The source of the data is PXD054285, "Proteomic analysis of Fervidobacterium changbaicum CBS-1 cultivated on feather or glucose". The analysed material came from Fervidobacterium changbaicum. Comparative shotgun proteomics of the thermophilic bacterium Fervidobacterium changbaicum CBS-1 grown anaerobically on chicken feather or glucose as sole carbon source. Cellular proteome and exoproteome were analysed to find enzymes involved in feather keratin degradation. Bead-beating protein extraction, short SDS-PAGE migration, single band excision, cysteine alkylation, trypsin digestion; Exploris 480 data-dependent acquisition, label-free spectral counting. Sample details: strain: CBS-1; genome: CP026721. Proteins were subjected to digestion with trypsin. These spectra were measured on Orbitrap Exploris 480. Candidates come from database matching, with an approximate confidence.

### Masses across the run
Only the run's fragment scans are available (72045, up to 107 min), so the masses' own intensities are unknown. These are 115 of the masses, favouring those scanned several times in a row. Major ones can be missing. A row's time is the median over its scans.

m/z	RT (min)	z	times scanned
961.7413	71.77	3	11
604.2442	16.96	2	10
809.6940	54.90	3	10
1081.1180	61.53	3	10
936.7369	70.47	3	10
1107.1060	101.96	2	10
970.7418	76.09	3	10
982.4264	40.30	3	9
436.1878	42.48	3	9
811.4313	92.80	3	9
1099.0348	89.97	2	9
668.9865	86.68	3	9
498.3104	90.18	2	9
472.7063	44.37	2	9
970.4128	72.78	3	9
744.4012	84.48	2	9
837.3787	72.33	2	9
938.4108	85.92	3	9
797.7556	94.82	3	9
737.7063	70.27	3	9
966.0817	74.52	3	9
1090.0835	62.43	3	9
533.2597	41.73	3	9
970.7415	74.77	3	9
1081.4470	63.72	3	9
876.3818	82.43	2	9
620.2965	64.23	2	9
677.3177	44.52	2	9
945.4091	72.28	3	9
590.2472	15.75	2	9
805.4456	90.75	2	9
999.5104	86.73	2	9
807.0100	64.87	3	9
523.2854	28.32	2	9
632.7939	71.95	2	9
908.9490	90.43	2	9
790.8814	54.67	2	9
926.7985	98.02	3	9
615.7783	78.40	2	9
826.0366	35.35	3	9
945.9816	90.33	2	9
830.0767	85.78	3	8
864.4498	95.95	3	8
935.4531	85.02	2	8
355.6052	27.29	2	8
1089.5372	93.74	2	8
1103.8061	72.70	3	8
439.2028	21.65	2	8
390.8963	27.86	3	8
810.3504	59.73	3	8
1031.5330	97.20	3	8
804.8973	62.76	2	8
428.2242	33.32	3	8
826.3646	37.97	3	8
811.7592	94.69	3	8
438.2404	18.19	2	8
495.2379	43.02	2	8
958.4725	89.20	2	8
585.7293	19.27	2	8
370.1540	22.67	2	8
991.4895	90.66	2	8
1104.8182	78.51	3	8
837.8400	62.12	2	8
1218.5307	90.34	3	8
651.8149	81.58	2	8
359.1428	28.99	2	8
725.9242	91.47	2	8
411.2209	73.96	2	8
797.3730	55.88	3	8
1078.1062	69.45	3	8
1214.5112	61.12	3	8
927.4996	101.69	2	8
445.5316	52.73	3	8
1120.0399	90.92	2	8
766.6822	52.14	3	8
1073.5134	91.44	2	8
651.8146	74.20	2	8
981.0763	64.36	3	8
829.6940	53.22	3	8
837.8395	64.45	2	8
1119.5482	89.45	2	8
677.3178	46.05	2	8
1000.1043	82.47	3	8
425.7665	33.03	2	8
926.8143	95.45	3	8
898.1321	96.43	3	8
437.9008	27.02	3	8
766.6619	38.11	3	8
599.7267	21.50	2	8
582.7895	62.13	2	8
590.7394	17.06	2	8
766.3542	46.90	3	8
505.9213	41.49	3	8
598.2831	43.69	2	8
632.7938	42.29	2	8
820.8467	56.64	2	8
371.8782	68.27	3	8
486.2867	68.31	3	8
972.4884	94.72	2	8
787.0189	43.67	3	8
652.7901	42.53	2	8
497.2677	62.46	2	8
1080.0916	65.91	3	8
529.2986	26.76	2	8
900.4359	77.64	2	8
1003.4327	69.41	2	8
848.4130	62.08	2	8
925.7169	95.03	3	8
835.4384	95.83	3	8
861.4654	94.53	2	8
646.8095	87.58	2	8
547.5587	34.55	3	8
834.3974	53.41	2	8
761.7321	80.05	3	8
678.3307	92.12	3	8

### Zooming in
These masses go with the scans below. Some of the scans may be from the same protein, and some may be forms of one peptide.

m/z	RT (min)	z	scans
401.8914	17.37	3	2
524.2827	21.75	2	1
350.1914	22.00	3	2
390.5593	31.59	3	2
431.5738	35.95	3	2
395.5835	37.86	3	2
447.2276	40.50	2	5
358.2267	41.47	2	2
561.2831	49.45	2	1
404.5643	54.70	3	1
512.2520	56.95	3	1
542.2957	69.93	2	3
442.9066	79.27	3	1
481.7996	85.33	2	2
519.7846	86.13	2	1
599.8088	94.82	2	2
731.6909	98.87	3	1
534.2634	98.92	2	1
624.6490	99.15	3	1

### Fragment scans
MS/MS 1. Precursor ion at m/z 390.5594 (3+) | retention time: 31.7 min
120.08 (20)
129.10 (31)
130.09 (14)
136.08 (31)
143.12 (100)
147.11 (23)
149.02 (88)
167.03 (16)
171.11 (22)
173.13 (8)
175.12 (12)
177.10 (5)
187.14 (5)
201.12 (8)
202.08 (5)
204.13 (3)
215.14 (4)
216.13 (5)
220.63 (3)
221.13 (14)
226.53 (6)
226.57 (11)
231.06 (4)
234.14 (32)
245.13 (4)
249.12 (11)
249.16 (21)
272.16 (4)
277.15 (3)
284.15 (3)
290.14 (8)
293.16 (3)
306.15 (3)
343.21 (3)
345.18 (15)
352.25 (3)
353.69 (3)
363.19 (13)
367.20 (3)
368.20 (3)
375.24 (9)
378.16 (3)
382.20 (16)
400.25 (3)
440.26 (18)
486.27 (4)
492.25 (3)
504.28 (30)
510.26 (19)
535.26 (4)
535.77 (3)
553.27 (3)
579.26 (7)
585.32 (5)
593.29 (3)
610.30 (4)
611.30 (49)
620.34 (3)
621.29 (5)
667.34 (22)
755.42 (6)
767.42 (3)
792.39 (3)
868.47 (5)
Marked peaks: y1 175.12 | y5 585.32 | y5++ 293.16 | y7 755.42 | b2 201.12 | y5-H2O++ 284.15 | a2 173.13
Best match: LSTLGLHTATR (45%); else LSTIGLHTATR (45%)
These differ only by I and L, which have the same mass.
Protein: Glycosyl transferase family 1 (CBS1_00240, A0ABX5QPF0)

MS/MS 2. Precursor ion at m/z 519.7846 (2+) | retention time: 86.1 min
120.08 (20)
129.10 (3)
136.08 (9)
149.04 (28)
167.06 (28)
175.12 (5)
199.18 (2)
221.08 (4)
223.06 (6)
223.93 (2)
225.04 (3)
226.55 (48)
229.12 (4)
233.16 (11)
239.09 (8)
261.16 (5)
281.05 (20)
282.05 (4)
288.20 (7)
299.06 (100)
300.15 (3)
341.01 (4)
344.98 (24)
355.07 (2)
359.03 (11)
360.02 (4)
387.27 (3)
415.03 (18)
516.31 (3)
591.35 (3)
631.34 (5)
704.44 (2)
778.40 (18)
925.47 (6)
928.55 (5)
Marked peaks: y1 175.12 | y2 288.20 | y3 387.27 | y5 631.34 | y6 778.40 | y7 925.47 | b2 261.16 | a2 233.16 | imm F 120.08
Best match: IFFEDVLR (45%); else LFFEDVLR (45%)
These differ only by I and L, which have the same mass.
Protein: Glycosyl transferase family 1 (CBS1_00240, A0ABX5QPF0)

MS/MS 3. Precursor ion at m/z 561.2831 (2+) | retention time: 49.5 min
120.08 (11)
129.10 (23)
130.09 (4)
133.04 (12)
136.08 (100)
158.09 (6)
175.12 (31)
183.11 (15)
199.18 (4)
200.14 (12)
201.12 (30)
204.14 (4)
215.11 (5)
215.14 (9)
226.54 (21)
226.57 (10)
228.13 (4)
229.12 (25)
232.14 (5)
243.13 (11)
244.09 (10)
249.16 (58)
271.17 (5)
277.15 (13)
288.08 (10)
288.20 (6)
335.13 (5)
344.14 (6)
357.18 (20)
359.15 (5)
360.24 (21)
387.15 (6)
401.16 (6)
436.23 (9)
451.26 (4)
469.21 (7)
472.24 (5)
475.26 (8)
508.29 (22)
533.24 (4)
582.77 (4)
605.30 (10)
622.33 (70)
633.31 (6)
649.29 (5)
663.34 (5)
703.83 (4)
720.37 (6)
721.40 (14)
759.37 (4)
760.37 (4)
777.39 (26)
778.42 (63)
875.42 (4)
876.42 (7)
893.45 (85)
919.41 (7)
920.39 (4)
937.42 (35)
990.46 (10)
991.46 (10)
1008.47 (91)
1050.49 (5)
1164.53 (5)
Marked peaks: y1 175.12 | y2 288.20 | y3 451.26 | y4 508.29 | y5 622.33 | y6 721.40 | y7 778.42 | y8 893.45 | y9 1008.47 | b2 229.12 | b3 344.14 | b4 401.16 | y1-NH3 158.09 | y2-NH3 271.17 | y5-NH3 605.30 | y8-NH3 876.42 | y9-H2O 990.46 | y9-NH3 991.46 | a2 201.12 | internal YL-CO 249.16 | internal YL 277.15 | internal DDG 288.08 | internal NGY 335.13 | internal DDGV 387.15 | imm Y 136.08
Best match: IDDGVNGYLR (99%)
Protein: Glycosyl transferase family 1 (CBS1_00240, A0ABX5QPF0)

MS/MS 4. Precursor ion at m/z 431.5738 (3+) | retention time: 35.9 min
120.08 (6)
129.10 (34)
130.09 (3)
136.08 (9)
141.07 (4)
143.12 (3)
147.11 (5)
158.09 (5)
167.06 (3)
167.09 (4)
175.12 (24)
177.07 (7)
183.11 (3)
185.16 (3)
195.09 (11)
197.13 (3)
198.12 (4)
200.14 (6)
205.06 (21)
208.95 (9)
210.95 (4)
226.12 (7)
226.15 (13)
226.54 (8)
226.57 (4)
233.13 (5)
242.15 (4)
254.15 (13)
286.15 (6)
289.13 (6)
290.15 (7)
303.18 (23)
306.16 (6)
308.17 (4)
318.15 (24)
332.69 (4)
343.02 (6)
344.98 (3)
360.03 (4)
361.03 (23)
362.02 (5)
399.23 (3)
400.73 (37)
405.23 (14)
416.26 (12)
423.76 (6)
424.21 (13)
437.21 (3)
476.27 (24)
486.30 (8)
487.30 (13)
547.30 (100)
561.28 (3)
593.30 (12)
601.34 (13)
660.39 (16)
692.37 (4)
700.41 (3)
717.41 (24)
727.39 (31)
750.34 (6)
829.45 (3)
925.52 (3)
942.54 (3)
Marked peaks: y1 175.12 | y2 303.18 | y3 416.26 | y4 487.30 | y5 601.34 | y6 700.41 | y7 829.45 | y8 942.54 | b6 593.30 | b7 692.37 | y1-NH3 158.09 | y2-NH3 286.15 | y3-NH3 399.23 | y8-NH3 925.52 | a2 129.10 | internal GHL 308.17 | internal GHLE 437.21
Best match: GVGHLEVNAIQR (99%)
Protein: Glycosyl transferase family 1 (CBS1_00240, A0ABX5QPF0)

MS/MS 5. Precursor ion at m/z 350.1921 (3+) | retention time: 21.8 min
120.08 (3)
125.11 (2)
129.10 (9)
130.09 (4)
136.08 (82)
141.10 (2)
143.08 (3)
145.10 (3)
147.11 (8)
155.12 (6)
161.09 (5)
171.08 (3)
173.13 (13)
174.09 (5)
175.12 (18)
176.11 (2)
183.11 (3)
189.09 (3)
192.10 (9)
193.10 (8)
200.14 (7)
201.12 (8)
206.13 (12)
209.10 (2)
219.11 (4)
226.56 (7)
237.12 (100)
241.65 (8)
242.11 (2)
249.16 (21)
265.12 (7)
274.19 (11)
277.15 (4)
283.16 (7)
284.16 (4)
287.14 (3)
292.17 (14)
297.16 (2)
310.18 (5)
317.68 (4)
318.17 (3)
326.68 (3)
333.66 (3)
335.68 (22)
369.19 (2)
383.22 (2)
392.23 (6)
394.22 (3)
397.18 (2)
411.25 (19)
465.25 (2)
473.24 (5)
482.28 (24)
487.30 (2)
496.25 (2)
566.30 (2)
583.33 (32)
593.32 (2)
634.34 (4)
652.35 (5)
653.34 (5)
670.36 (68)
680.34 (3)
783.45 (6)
Marked peaks: y1 175.12 | y2 274.19 | y3 411.25 | y3++ 206.13 | y4 482.28 | y4++ 241.65 | y5 583.33 | y5++ 292.17 | y6 670.36 | y6++ 335.68 | y7 783.45 | y7++ 392.23 | b2 265.12 | y3-NH3 394.22 | y4-NH3 465.25 | y5-NH3 566.30 | y5-H2O++ 283.16 | y6-H2O 652.35 | y6-NH3 653.34 | y6-H2O++ 326.68 | y7-H2O++ 383.22 | a2 237.12 | internal ST-CO 161.09 | internal ST-H2O 171.08 | internal LS-CO 173.13 | internal LS-H2O 183.11 | internal ST 189.09 | internal LS 201.12 | internal AH 209.10 | internal YL-CO 249.16 | internal YL 277.15 | internal STAH 397.18 | imm Y 136.08
Best match: TYLSTAHVR with an M+1 precursor (99%)
Protein: Glycosyl transferase family 1 (CBS1_00240, A0ABX5QPF0)

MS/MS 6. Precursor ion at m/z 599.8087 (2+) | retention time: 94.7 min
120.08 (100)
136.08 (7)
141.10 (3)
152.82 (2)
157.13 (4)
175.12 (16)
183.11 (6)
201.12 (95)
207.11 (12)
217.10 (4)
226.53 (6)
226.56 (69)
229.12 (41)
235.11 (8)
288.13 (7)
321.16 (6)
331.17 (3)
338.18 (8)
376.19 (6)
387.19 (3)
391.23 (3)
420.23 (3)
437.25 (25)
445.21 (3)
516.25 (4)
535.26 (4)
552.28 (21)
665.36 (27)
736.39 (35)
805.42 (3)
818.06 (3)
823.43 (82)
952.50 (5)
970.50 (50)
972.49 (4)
Marked peaks: y1 175.12 | y2 338.18 | y3 437.25 | y4 552.28 | y5 665.36 | y6 736.39 | y7 823.43 | y8 970.50 | b2 229.12 | b3 376.19 | y2-NH3 321.16 | y3-NH3 420.23 | y4-NH3 535.26 | y7-H2O 805.42 | y8-H2O 952.50 | b4-H2O 445.21 | b5-H2O 516.25 | a2 201.12 | internal FS-CO 207.11 | internal FS-H2O 217.10 | internal FS 235.11 | internal SAID 387.19 | imm F 120.08 | imm Y 136.08
Best match: DLFSAIDVYR (99%)
Protein: Glycosyl transferase family 1 (CBS1_00240, A0ABX5QPF0)

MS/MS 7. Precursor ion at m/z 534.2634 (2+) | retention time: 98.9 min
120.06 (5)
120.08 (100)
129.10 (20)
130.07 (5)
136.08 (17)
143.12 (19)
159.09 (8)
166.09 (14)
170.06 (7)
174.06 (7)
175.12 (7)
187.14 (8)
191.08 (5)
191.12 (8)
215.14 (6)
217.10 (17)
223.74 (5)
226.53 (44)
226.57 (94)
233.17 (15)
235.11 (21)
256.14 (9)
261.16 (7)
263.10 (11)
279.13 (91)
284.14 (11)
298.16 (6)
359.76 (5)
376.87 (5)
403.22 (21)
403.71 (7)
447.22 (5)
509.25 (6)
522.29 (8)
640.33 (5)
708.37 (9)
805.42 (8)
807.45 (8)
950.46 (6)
Marked peaks: y1 166.09 | y4 522.29 | y5 708.37 | y6 805.42 | y6++ 403.22 | b2 263.10 | y2-H2O 261.16 | a2 235.11 | imm F 120.08 | imm W 159.09
Best match: FDPWKDLF (70%); else other (30%)
Protein: Glycosyl transferase family 1 (CBS1_00240, A0ABX5QPF0), if the peptide is right

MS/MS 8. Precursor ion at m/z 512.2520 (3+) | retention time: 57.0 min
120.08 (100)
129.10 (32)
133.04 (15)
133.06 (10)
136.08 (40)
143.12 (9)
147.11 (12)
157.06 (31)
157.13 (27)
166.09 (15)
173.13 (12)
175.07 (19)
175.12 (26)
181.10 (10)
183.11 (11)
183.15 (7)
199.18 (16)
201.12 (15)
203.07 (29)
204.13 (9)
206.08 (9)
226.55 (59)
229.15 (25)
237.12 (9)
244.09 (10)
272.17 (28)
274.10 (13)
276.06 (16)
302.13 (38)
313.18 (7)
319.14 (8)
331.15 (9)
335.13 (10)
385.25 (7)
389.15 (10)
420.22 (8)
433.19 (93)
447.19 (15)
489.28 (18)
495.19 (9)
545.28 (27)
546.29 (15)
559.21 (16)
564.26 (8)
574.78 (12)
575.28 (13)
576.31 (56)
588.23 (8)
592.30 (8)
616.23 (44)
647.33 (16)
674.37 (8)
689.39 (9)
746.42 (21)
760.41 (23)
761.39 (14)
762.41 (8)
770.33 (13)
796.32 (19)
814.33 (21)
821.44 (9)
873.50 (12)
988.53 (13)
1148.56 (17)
Marked peaks: y1 147.11 | y5 647.33 | y6 760.41 | y7 873.50 | y8 988.53 | y9 1148.56 | y9++ 574.78 | b2 203.07 | b3 274.10 | y1-H2O 129.10 | a2 175.07 | imm C(cam) 133.04 | y9++ isotope 575.28
Best match: SDAIC(+57.02)DLLENKEK (90%)
Protein: Glycosyl transferase family 1 (CBS1_00240, A0ABX5QPF0)

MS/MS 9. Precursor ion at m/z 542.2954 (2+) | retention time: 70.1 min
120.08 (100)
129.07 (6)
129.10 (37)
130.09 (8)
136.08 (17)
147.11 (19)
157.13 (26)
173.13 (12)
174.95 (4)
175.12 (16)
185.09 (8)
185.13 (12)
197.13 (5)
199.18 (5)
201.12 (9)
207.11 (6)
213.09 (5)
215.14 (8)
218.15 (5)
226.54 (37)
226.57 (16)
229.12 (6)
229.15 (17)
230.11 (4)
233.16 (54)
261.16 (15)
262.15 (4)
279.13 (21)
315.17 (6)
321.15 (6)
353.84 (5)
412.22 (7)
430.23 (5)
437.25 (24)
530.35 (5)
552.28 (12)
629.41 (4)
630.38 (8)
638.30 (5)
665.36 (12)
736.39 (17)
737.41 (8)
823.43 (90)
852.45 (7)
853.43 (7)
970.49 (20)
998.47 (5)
Compared with scan 6, the neutral mass is about 115.03 Da lighter. The peaks in common include that scan's y1, y3, y4, y5, y6, y7 and y8. Shifted by that mass: that scan's b3 to 261.16 (b2 here).
Marked peaks: y1 175.12 | y3 437.25 | y4 552.28 | y5 665.36 | y6 736.39 | y7 823.43 | y7++ 412.22 | y8 970.49 | b2 261.16 | y2-NH3 321.15 | a2 233.16 | internal AI-CO 157.13 | internal AI 185.13 | imm F 120.08 | imm Y 136.08
Best match: LFSAIDVYR (99%)
Protein: Glycosyl transferase family 1 (CBS1_00240, A0ABX5QPF0)

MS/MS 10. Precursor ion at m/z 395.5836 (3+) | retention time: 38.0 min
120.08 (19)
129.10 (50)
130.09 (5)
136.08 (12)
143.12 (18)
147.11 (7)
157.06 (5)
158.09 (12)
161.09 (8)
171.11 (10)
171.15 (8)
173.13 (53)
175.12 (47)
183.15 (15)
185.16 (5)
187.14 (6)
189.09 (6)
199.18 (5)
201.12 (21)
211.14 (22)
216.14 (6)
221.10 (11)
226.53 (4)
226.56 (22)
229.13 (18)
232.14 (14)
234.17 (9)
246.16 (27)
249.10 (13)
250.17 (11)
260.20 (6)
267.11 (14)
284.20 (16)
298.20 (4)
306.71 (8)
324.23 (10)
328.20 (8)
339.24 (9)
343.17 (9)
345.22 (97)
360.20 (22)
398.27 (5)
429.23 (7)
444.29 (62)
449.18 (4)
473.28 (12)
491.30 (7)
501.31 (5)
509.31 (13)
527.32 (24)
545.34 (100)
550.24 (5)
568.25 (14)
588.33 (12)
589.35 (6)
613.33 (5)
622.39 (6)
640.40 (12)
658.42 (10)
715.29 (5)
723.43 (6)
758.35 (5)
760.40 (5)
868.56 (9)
Marked peaks: y1 175.12 | y2 246.16 | y3 345.22 | y4 444.29 | y5 545.34 | y6 658.42 | y8 868.56 | b2 189.09 | b5 527.32 | b6 640.40 | y1-NH3 158.09 | y2-NH3 229.13 | y3-NH3 328.20 | b5-H2O 509.31 | b6-H2O 622.39 | b7-H2O 723.43 | a2 161.09 | internal VA-CO 143.12 | internal VA 171.11 | internal TV-CO 173.13 | internal PL-CO 183.15 | internal TV 201.12 | internal PL 211.14 | internal SK 216.14 | internal PLI 324.23 | internal KPL 339.24
Best match: TSKPLITVVAR (99%)
Protein: Glycosyl transferase family 1 (CBS1_00240, A0ABX5QPF0)

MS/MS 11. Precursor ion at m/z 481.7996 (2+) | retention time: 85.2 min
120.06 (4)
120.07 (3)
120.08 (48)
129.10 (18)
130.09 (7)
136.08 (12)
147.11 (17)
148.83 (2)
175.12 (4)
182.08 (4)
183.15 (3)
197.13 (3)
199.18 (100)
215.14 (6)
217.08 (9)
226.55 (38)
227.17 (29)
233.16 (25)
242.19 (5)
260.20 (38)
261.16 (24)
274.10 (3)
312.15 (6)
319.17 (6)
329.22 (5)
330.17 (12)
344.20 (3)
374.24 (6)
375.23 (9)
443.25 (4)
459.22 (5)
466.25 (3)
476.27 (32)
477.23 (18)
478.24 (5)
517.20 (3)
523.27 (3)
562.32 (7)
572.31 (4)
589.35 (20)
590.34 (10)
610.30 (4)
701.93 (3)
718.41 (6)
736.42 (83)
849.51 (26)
Marked peaks: y1 147.11 | y2 260.20 | y3 375.23 | y4 476.27 | y5 589.35 | y6 736.42 | y7 849.51 | b2 227.17 | b3 374.24 | y1-H2O 129.10 | y1-NH3 130.09 | y2-H2O 242.19 | y6-H2O 718.41 | a2 199.18 | internal LT-H2O 197.13 | internal LT 215.14 | internal TD 217.08 | internal LF-CO 233.16 | internal LF 261.16 | internal LTD-H2O 312.15 | internal LTD 330.17 | internal LTDL 443.25 | imm F 120.08
Best match: ILFLTDLK (99%)
Protein: Glycosyl transferase family 1 (CBS1_00240, A0ABX5QPF0)

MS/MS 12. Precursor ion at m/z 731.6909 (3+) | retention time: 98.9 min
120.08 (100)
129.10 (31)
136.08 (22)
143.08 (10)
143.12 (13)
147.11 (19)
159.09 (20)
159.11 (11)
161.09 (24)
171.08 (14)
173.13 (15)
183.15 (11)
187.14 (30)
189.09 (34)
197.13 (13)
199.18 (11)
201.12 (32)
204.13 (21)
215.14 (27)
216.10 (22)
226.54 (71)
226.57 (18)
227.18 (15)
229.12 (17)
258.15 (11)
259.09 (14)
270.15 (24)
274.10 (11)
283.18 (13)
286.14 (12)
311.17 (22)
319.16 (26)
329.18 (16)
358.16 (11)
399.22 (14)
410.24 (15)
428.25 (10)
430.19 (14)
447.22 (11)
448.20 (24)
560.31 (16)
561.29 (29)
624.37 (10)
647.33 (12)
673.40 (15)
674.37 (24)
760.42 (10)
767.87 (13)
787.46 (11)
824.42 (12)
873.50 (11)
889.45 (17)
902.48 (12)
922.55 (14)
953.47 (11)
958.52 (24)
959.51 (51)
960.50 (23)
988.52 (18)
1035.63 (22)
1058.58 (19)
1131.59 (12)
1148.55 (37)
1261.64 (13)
Relative to scan 8, this peptide measures about 658.32 Da heavier. The peaks in common include that scan's y1, y5, y6, y7, y8 and y9.
Marked peaks: y1 147.11 | y5 647.33 | y6 760.42 | y7 873.50 | y8 988.52 | y9 1148.55 | y10 1261.64 | y13++ 767.87 | y14++ 824.42 | y16++ 953.47 | b2 189.09 | y1-H2O 129.10 | y2-H2O 258.15 | y7-H2O++ 428.25 | b2-H2O 171.08 | b3-H2O 270.15 | a2 161.09 | internal SDA 274.10 | internal VEE 358.16
Best match: TSVEELSDAIC(+57.02)DLLENKEK (99%)
Protein: Glycosyl transferase family 1 (CBS1_00240, A0ABX5QPF0)

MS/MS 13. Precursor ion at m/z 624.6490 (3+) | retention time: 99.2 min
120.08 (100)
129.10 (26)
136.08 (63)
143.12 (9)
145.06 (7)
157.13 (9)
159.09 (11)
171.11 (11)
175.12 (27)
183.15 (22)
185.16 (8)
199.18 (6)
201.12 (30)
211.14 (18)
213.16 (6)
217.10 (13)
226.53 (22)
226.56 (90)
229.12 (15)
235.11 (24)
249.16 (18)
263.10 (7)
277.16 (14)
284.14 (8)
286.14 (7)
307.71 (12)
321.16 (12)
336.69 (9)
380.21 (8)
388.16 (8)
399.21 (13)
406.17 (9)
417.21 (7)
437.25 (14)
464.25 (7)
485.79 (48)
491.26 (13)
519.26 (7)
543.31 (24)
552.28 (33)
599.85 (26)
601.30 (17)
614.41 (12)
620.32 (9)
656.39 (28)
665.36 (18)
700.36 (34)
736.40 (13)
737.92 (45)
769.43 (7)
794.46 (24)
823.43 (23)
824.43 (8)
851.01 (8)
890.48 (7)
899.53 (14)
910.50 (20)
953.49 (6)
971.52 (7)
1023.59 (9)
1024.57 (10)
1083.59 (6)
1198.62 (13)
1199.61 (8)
Compared with scan 6, the neutral mass is about 673.32 Da heavier. Shared peaks include that scan's y1, y3, y4, y5, y6 and y7.
Marked peaks: y1 175.12 | y3 437.25 | y4 552.28 | y5 665.36 | y6 736.40 | y7 823.43 | y9 1083.59 | y10 1198.62 | b2 263.10 | y2-NH3 321.16 | y8-NH3 953.49 | a2 235.11 | imm F 120.08 | imm Y 136.08 | imm W 159.09
Best match: FDPWKDLFSAIDVYR (99%)
Protein: Glycosyl transferase family 1 (CBS1_00240, A0ABX5QPF0)

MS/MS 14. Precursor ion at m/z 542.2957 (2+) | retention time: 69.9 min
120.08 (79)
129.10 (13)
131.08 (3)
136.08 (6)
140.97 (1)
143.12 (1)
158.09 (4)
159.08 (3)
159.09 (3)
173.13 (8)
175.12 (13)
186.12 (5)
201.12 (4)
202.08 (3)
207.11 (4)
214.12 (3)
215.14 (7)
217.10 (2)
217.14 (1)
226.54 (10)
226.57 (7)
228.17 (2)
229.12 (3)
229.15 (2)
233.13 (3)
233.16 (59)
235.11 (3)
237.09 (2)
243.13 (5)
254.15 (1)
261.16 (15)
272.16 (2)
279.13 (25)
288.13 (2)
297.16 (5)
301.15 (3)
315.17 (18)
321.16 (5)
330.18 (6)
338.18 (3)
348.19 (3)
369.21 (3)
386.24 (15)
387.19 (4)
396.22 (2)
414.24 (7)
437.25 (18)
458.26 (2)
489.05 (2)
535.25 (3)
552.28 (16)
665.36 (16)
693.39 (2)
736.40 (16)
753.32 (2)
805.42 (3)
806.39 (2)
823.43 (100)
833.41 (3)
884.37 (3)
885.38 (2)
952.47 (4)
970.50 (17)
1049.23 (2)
Same precursor as scan 9 and at about the same time. Recurring here: that scan's b2, y1, y3, y4, y5, y6, y7 and y8.
Marked peaks: y1 175.12 | y2 338.18 | y3 437.25 | y4 552.28 | y5 665.36 | y6 736.40 | y7 823.43 | y8 970.50 | b2 261.16 | b3 348.19 | y1-NH3 158.09 | y2-NH3 321.16 | y4-NH3 535.25 | y7-H2O 805.42 | b3-H2O 330.18 | a2 233.16 | internal SA-CO 131.08 | internal SA 159.08 | internal ID-CO 201.12 | internal FS-CO 207.11 | internal FS-H2O 217.10 | internal ID 229.12 | internal FS 235.11 | internal SAI-H2O 254.15 | internal SAI 272.16 | internal SAID 387.19 | imm F 120.08 | imm Y 136.08
Best match: LFSAIDVYR (99%)
Protein: Glycosyl transferase family 1 (CBS1_00240, A0ABX5QPF0)

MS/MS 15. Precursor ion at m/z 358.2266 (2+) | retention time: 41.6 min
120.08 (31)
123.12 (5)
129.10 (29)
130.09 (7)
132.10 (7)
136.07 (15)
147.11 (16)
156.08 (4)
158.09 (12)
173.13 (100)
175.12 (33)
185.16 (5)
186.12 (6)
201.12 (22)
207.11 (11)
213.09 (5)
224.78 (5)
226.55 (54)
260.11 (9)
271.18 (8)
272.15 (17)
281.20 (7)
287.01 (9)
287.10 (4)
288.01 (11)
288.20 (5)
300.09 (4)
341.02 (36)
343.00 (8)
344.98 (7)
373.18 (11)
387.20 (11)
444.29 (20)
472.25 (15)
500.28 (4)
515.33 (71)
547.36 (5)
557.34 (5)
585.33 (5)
Marked peaks: y1 175.12 | y2 288.20 | y4 444.29 | y5 515.33 | b2 201.12 | y1-NH3 158.09 | y2-NH3 271.18 | a2 173.13
Best match: TVAGVLR (50%); else other (50%)
Protein: NUDIX hydrolase (CBS1_02715, A0ABX5QQR2), if the peptide is right

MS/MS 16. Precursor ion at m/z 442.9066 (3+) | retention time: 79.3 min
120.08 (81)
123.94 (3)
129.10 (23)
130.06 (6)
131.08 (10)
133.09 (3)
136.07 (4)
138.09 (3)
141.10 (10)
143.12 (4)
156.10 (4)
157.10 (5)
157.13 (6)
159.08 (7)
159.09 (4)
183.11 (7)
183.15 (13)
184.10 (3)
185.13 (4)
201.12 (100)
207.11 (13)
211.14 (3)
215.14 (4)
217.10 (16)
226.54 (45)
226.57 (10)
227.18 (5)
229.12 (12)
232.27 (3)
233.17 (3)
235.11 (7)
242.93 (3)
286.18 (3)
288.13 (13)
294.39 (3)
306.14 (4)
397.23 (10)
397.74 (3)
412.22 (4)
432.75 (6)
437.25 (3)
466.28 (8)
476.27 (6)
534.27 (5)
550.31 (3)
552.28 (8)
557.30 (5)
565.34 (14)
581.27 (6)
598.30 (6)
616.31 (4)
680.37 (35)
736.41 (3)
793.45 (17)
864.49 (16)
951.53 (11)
Compared with scan 6, the neutral mass is about 128.10 Da heavier. Shared peaks include scan 6's b2. Shifted by that mass: scan 6's y2 to 466.28 (y3 here), y3 to 565.34 (y4 here), y4 to 680.37 (y5 here), y5 to 793.45 (y6 here), y6 to 864.49 (y7 here).
Marked peaks: y3 466.28 | y4 565.34 | y5 680.37 | y6 793.45 | y6++ 397.23 | y7 864.49 | y7++ 432.75 | y8 951.53 | y8++ 476.27 | b2 229.12 | y1-H2O 129.10 | y2-NH3 286.18 | a2 201.12 | internal SA-CO 131.08 | internal AI-CO 157.13 | internal SA 159.08 | internal AI 185.13 | internal FS-CO 207.11 | internal FS-H2O 217.10 | internal FS 235.11 | internal FSA-H2O 288.13 | internal FSA 306.14 | imm F 120.08 | imm Y 136.07
Best match: DLFSAIDVYRK (99%)
Protein: Glycosyl transferase family 1 (CBS1_00240, A0ABX5QPF0)

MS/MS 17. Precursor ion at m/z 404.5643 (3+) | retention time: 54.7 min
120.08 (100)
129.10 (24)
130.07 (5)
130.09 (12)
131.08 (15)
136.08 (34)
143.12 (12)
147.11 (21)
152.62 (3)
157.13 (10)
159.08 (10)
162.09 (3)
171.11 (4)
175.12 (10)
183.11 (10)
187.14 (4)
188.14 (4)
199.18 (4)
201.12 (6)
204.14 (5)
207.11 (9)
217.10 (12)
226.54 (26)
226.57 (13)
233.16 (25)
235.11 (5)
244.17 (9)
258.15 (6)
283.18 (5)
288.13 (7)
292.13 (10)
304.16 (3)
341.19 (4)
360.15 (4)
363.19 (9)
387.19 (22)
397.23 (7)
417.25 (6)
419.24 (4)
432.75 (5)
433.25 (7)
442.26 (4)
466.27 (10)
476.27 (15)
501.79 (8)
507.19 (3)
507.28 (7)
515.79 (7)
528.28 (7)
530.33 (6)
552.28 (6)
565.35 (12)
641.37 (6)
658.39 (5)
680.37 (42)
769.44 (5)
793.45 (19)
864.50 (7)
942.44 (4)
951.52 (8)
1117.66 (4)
Relative to scan 16, the neutral mass is about 115.03 Da lighter. The peaks in common include that scan's y4, y5, y6, y6++, y7, y7++, y8 and y8++.
Marked peaks: y1 147.11 | y3 466.27 | y4 565.35 | y4++ 283.18 | y5 680.37 | y6 793.45 | y6++ 397.23 | y7 864.50 | y7++ 432.75 | y8 951.52 | y8++ 476.27 | y1-H2O 129.10 | y1-NH3 130.09 | a2 233.16 | internal SA-CO 131.08 | internal SA 159.08 | internal FS-CO 207.11 | internal FS-H2O 217.10 | internal FS 235.11 | internal SAID 387.19 | internal VYR 419.24 | imm F 120.08 | imm Y 136.08
Best match: LFSAIDVYRK (99%)
Protein: Glycosyl transferase family 1 (CBS1_00240, A0ABX5QPF0)

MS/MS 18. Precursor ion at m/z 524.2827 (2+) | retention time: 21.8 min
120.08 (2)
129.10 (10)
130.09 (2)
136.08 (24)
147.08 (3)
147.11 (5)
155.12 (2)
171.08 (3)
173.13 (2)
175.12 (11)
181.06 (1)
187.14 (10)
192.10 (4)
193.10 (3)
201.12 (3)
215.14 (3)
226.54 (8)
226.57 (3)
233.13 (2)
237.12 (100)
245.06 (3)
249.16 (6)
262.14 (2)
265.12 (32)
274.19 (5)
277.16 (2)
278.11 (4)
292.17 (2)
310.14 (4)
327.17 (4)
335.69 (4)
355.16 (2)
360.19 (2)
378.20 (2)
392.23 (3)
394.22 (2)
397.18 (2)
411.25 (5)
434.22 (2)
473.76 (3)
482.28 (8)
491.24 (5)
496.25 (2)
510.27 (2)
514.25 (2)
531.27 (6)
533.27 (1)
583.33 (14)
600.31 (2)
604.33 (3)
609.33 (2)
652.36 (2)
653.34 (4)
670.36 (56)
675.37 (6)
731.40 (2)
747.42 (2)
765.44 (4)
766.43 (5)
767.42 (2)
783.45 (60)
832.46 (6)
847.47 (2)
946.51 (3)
Marked peaks: y1 175.12 | y2 274.19 | y3 411.25 | y4 482.28 | y5 583.33 | y5++ 292.17 | y6 670.36 | y6++ 335.69 | y7 783.45 | y7++ 392.23 | y8 946.51 | y8++ 473.76 | b2 265.12 | b3 378.20 | y3-NH3 394.22 | y6-H2O 652.36 | y6-NH3 653.34 | y7-NH3 766.43 | b3-H2O 360.19 | a2 237.12 | internal LS-CO 173.13 | internal LS 201.12 | internal YL-CO 249.16 | internal YL 277.16 | internal STAH 397.18 | imm Y 136.08
Best match: TYLSTAHVR (99%)
Protein: Glycosyl transferase family 1 (CBS1_00240, A0ABX5QPF0)

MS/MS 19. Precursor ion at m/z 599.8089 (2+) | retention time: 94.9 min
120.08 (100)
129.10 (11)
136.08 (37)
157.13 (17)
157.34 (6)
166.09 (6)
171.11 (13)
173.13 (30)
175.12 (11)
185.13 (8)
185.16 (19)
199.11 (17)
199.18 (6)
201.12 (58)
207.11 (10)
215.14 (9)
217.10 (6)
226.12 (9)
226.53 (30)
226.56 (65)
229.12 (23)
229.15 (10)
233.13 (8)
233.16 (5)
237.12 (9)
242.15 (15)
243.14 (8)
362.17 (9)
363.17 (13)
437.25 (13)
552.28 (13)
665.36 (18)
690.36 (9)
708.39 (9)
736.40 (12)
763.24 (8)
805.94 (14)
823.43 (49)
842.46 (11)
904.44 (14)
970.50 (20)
Same precursor as scan 6 and at about the same time. The peaks in common include scan 6's b2, y1, y3, y4, y5, y6, y7 and y8.
Marked peaks: y1 175.12 | y3 437.25 | y4 552.28 | y5 665.36 | y6 736.40 | y7 823.43 | y8 970.50 | b2 229.12 | a2 201.12 | internal AI-CO 157.13 | internal AI 185.13 | imm F 120.08 | imm Y 136.08
Best match: DLFSAIDVYR (99%)
Protein: Glycosyl transferase family 1 (CBS1_00240, A0ABX5QPF0)

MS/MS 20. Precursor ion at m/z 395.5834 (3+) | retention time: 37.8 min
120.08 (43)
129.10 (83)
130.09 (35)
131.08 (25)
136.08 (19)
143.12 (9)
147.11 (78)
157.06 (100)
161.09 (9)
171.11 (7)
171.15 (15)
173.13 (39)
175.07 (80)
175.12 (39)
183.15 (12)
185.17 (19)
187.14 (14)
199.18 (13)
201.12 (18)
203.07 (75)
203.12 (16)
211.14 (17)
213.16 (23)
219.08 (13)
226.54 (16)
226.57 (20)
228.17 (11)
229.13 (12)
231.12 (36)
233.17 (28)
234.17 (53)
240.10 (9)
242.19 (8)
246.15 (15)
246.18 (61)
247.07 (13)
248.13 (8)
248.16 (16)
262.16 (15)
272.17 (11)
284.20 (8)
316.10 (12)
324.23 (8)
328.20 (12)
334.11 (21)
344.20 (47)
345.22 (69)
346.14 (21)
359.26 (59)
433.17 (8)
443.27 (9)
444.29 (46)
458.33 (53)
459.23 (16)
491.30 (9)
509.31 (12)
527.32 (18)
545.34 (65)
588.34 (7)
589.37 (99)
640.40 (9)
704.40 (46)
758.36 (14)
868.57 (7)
The same precursor as scan 10 and at about the same time. The peaks in common include that scan's b5, b6, y1, y2, y3, y4, y5 and y8.
Marked peaks: y1 175.12 | y2 246.15 | y3 345.22 | y4 444.29 | y5 545.34 | y8 868.57 | b5 527.32 | b6 640.40 | y2-NH3 229.13 | y3-NH3 328.20 | b5-H2O 509.31 | a2 161.09
Best match: TSKPLITVVAR (99%)
Protein: Glycosyl transferase family 1 (CBS1_00240, A0ABX5QPF0)

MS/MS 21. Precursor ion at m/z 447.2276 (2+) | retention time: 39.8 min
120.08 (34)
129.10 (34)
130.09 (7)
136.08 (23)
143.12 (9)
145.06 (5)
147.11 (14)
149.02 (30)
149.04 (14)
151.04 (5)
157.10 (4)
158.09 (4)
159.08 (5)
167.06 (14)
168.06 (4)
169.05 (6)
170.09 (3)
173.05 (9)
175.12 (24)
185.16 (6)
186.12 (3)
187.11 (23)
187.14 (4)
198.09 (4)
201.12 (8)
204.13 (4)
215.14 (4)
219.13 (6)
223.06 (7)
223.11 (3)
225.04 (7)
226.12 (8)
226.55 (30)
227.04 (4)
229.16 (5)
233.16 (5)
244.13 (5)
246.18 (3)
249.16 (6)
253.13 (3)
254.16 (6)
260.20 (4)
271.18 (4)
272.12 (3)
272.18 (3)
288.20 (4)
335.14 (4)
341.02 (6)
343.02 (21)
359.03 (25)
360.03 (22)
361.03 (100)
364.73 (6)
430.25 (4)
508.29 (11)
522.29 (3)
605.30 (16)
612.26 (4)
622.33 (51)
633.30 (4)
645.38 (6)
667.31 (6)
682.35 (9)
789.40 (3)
Relative to scan 3, this peptide measures about 228.11 Da lighter. Shared peaks include that scan's y1, y2, y4 and y5. Moved by the same mass: that scan's b4 to 173.05 (b2 here).
Marked peaks: y1 175.12 | y2 288.20 | y4 508.29 | y5 622.33 | b2 173.05 | b3 272.12 | y1-NH3 158.09 | y2-NH3 271.18 | y5-NH3 605.30 | a2 145.06 | a3 244.13 | internal NGY 335.14 | imm Y 136.08
Best match: DGVNGYLR (98%)
Protein: Glycosyl transferase family 1 (CBS1_00240, A0ABX5QPF0)

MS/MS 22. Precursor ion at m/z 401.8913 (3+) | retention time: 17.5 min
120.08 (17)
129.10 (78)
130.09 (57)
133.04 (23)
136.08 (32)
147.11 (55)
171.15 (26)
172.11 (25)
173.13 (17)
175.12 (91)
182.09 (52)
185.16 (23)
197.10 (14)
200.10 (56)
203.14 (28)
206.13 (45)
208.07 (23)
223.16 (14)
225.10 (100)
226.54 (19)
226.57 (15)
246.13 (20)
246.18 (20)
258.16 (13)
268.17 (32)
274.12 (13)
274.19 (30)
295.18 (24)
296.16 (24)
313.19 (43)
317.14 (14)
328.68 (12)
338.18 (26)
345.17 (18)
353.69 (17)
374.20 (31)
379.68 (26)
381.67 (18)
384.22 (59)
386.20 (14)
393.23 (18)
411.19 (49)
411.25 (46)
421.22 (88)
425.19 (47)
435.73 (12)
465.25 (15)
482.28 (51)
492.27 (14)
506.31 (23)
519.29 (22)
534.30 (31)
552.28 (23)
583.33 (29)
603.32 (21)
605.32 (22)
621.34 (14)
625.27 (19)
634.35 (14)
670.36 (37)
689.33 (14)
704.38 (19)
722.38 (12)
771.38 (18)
Compared with scan 18, the neutral mass is about 156.10 Da heavier. The peaks in common include that scan's y1, y2, y3, y4, y5 and y6. Moved by the same mass: that scan's b2 to 421.22 (b3 here), b3 to 534.30 (b4 here).
Marked peaks: y1 175.12 | y2 274.19 | y3 411.25 | y3++ 206.13 | y4 482.28 | y5 583.33 | y6 670.36 | b2 258.16 | b3 421.22 | b4 534.30 | b5 621.34 | b6 722.38 | b5-H2O 603.32 | b6-H2O 704.38 | a3 393.23 | a4 506.31 | imm Y 136.08
Best match: RTYLSTAHVR (99%)
Protein: Glycosyl transferase family 1 (CBS1_00240, A0ABX5QPF0)

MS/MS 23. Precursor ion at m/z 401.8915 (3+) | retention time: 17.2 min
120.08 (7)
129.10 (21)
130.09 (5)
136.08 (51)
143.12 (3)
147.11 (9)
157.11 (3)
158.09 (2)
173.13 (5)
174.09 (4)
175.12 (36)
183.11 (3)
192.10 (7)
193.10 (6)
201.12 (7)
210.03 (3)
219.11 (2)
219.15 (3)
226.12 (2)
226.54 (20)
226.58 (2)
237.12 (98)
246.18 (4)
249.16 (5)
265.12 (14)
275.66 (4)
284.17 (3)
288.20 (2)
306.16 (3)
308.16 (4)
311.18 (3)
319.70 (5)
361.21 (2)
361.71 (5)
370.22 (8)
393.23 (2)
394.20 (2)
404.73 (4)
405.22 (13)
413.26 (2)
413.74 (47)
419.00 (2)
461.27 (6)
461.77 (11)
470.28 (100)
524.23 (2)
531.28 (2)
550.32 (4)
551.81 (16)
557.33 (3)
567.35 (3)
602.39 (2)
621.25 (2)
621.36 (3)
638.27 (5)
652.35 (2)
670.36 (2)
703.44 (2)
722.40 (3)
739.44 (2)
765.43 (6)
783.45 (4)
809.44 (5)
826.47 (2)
Against scan 18, this peptide measures about 156.10 Da heavier. Shared peaks include scan 18's b2 and y1. Moved by the same mass, divided by the ion's charge: that scan's y3 to 567.35 (y4 here), y5++ to 370.22 (y6++ here), y6 to 826.47 (y7 here), y6++ to 413.74 (y7++ here), y7++ to 470.28 (y8++ here).
Marked peaks: y1 175.12 | y4 567.35 | y4++ 284.17 | y5++ 319.70 | y6++ 370.22 | y7 826.47 | y7++ 413.74 | y8++ 470.28 | y9++ 551.81 | b2 265.12 | y1-H2O 157.11 | y1-NH3 158.09 | y3-NH3 413.26 | y4-NH3 550.32 | y4-NH3++ 275.66 | y5-NH3 621.36 | y5-NH3++ 311.18 | y6-NH3 722.40 | y6-H2O++ 361.21 | y6-NH3++ 361.71 | y7-NH3 809.44 | y7-H2O++ 404.73 | y7-NH3++ 405.22 | y8-H2O++ 461.27 | y8-NH3++ 461.77 | a2 237.12 | internal LS-CO 173.13 | internal LS-H2O 183.11 | internal LS 201.12 | imm Y 136.08
Best match: TYLSTAHVRR (99%)
Protein: Glycosyl transferase family 1 (CBS1_00240, A0ABX5QPF0)

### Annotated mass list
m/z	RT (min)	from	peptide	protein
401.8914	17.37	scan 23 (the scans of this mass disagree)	TYLSTAHVRR	Glycosyl transferase family 1 (A0ABX5QPF0)
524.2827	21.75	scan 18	TYLSTAHVR	Glycosyl transferase family 1 (A0ABX5QPF0)
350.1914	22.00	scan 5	TYLSTAHVR with an M+1 precursor	Glycosyl transferase family 1 (A0ABX5QPF0)
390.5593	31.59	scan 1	LSTLGLHTATR (I or L uncertain)	Glycosyl transferase family 1 (A0ABX5QPF0)
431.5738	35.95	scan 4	GVGHLEVNAIQR	Glycosyl transferase family 1 (A0ABX5QPF0)
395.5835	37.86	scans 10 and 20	TSKPLITVVAR	Glycosyl transferase family 1 (A0ABX5QPF0)
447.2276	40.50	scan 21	DGVNGYLR	Glycosyl transferase family 1 (A0ABX5QPF0)
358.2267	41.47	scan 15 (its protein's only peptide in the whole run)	TVAGVLR (only a guess)	NUDIX hydrolase (A0ABX5QQR2), if the peptide is right (rests on one peptide)
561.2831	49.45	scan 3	IDDGVNGYLR	Glycosyl transferase family 1 (A0ABX5QPF0)
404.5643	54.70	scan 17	LFSAIDVYRK	Glycosyl transferase family 1 (A0ABX5QPF0)
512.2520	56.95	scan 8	SDAIC(+57.02)DLLENKEK	Glycosyl transferase family 1 (A0ABX5QPF0)
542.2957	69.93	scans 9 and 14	LFSAIDVYR	Glycosyl transferase family 1 (A0ABX5QPF0)
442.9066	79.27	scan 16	DLFSAIDVYRK	Glycosyl transferase family 1 (A0ABX5QPF0)
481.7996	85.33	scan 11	ILFLTDLK	Glycosyl transferase family 1 (A0ABX5QPF0)
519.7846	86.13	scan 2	IFFEDVLR (I or L uncertain)	Glycosyl transferase family 1 (A0ABX5QPF0)
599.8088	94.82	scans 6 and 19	DLFSAIDVYR	Glycosyl transferase family 1 (A0ABX5QPF0)
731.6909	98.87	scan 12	TSVEELSDAIC(+57.02)DLLENKEK	Glycosyl transferase family 1 (A0ABX5QPF0)
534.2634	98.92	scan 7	FDPWKDLF (uncertain)	Glycosyl transferase family 1 (A0ABX5QPF0), if the peptide is right
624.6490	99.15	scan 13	FDPWKDLFSAIDVYR	Glycosyl transferase family 1 (A0ABX5QPF0)

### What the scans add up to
- Scans 1, 2, 3, 4, 5, 6, 8, 9, 10, 11, 12, 13, 14, 16, 17, 18, 19, 20, 21, 22 and 23: 17 peptides of Glycosyl transferase family 1 (CBS1_00240, A0ABX5QPF0). These scans cover residues 220-246, 270-277, 285-315, 344-372 and 386-396 of its 406 residues. Scan 7 may belong here too.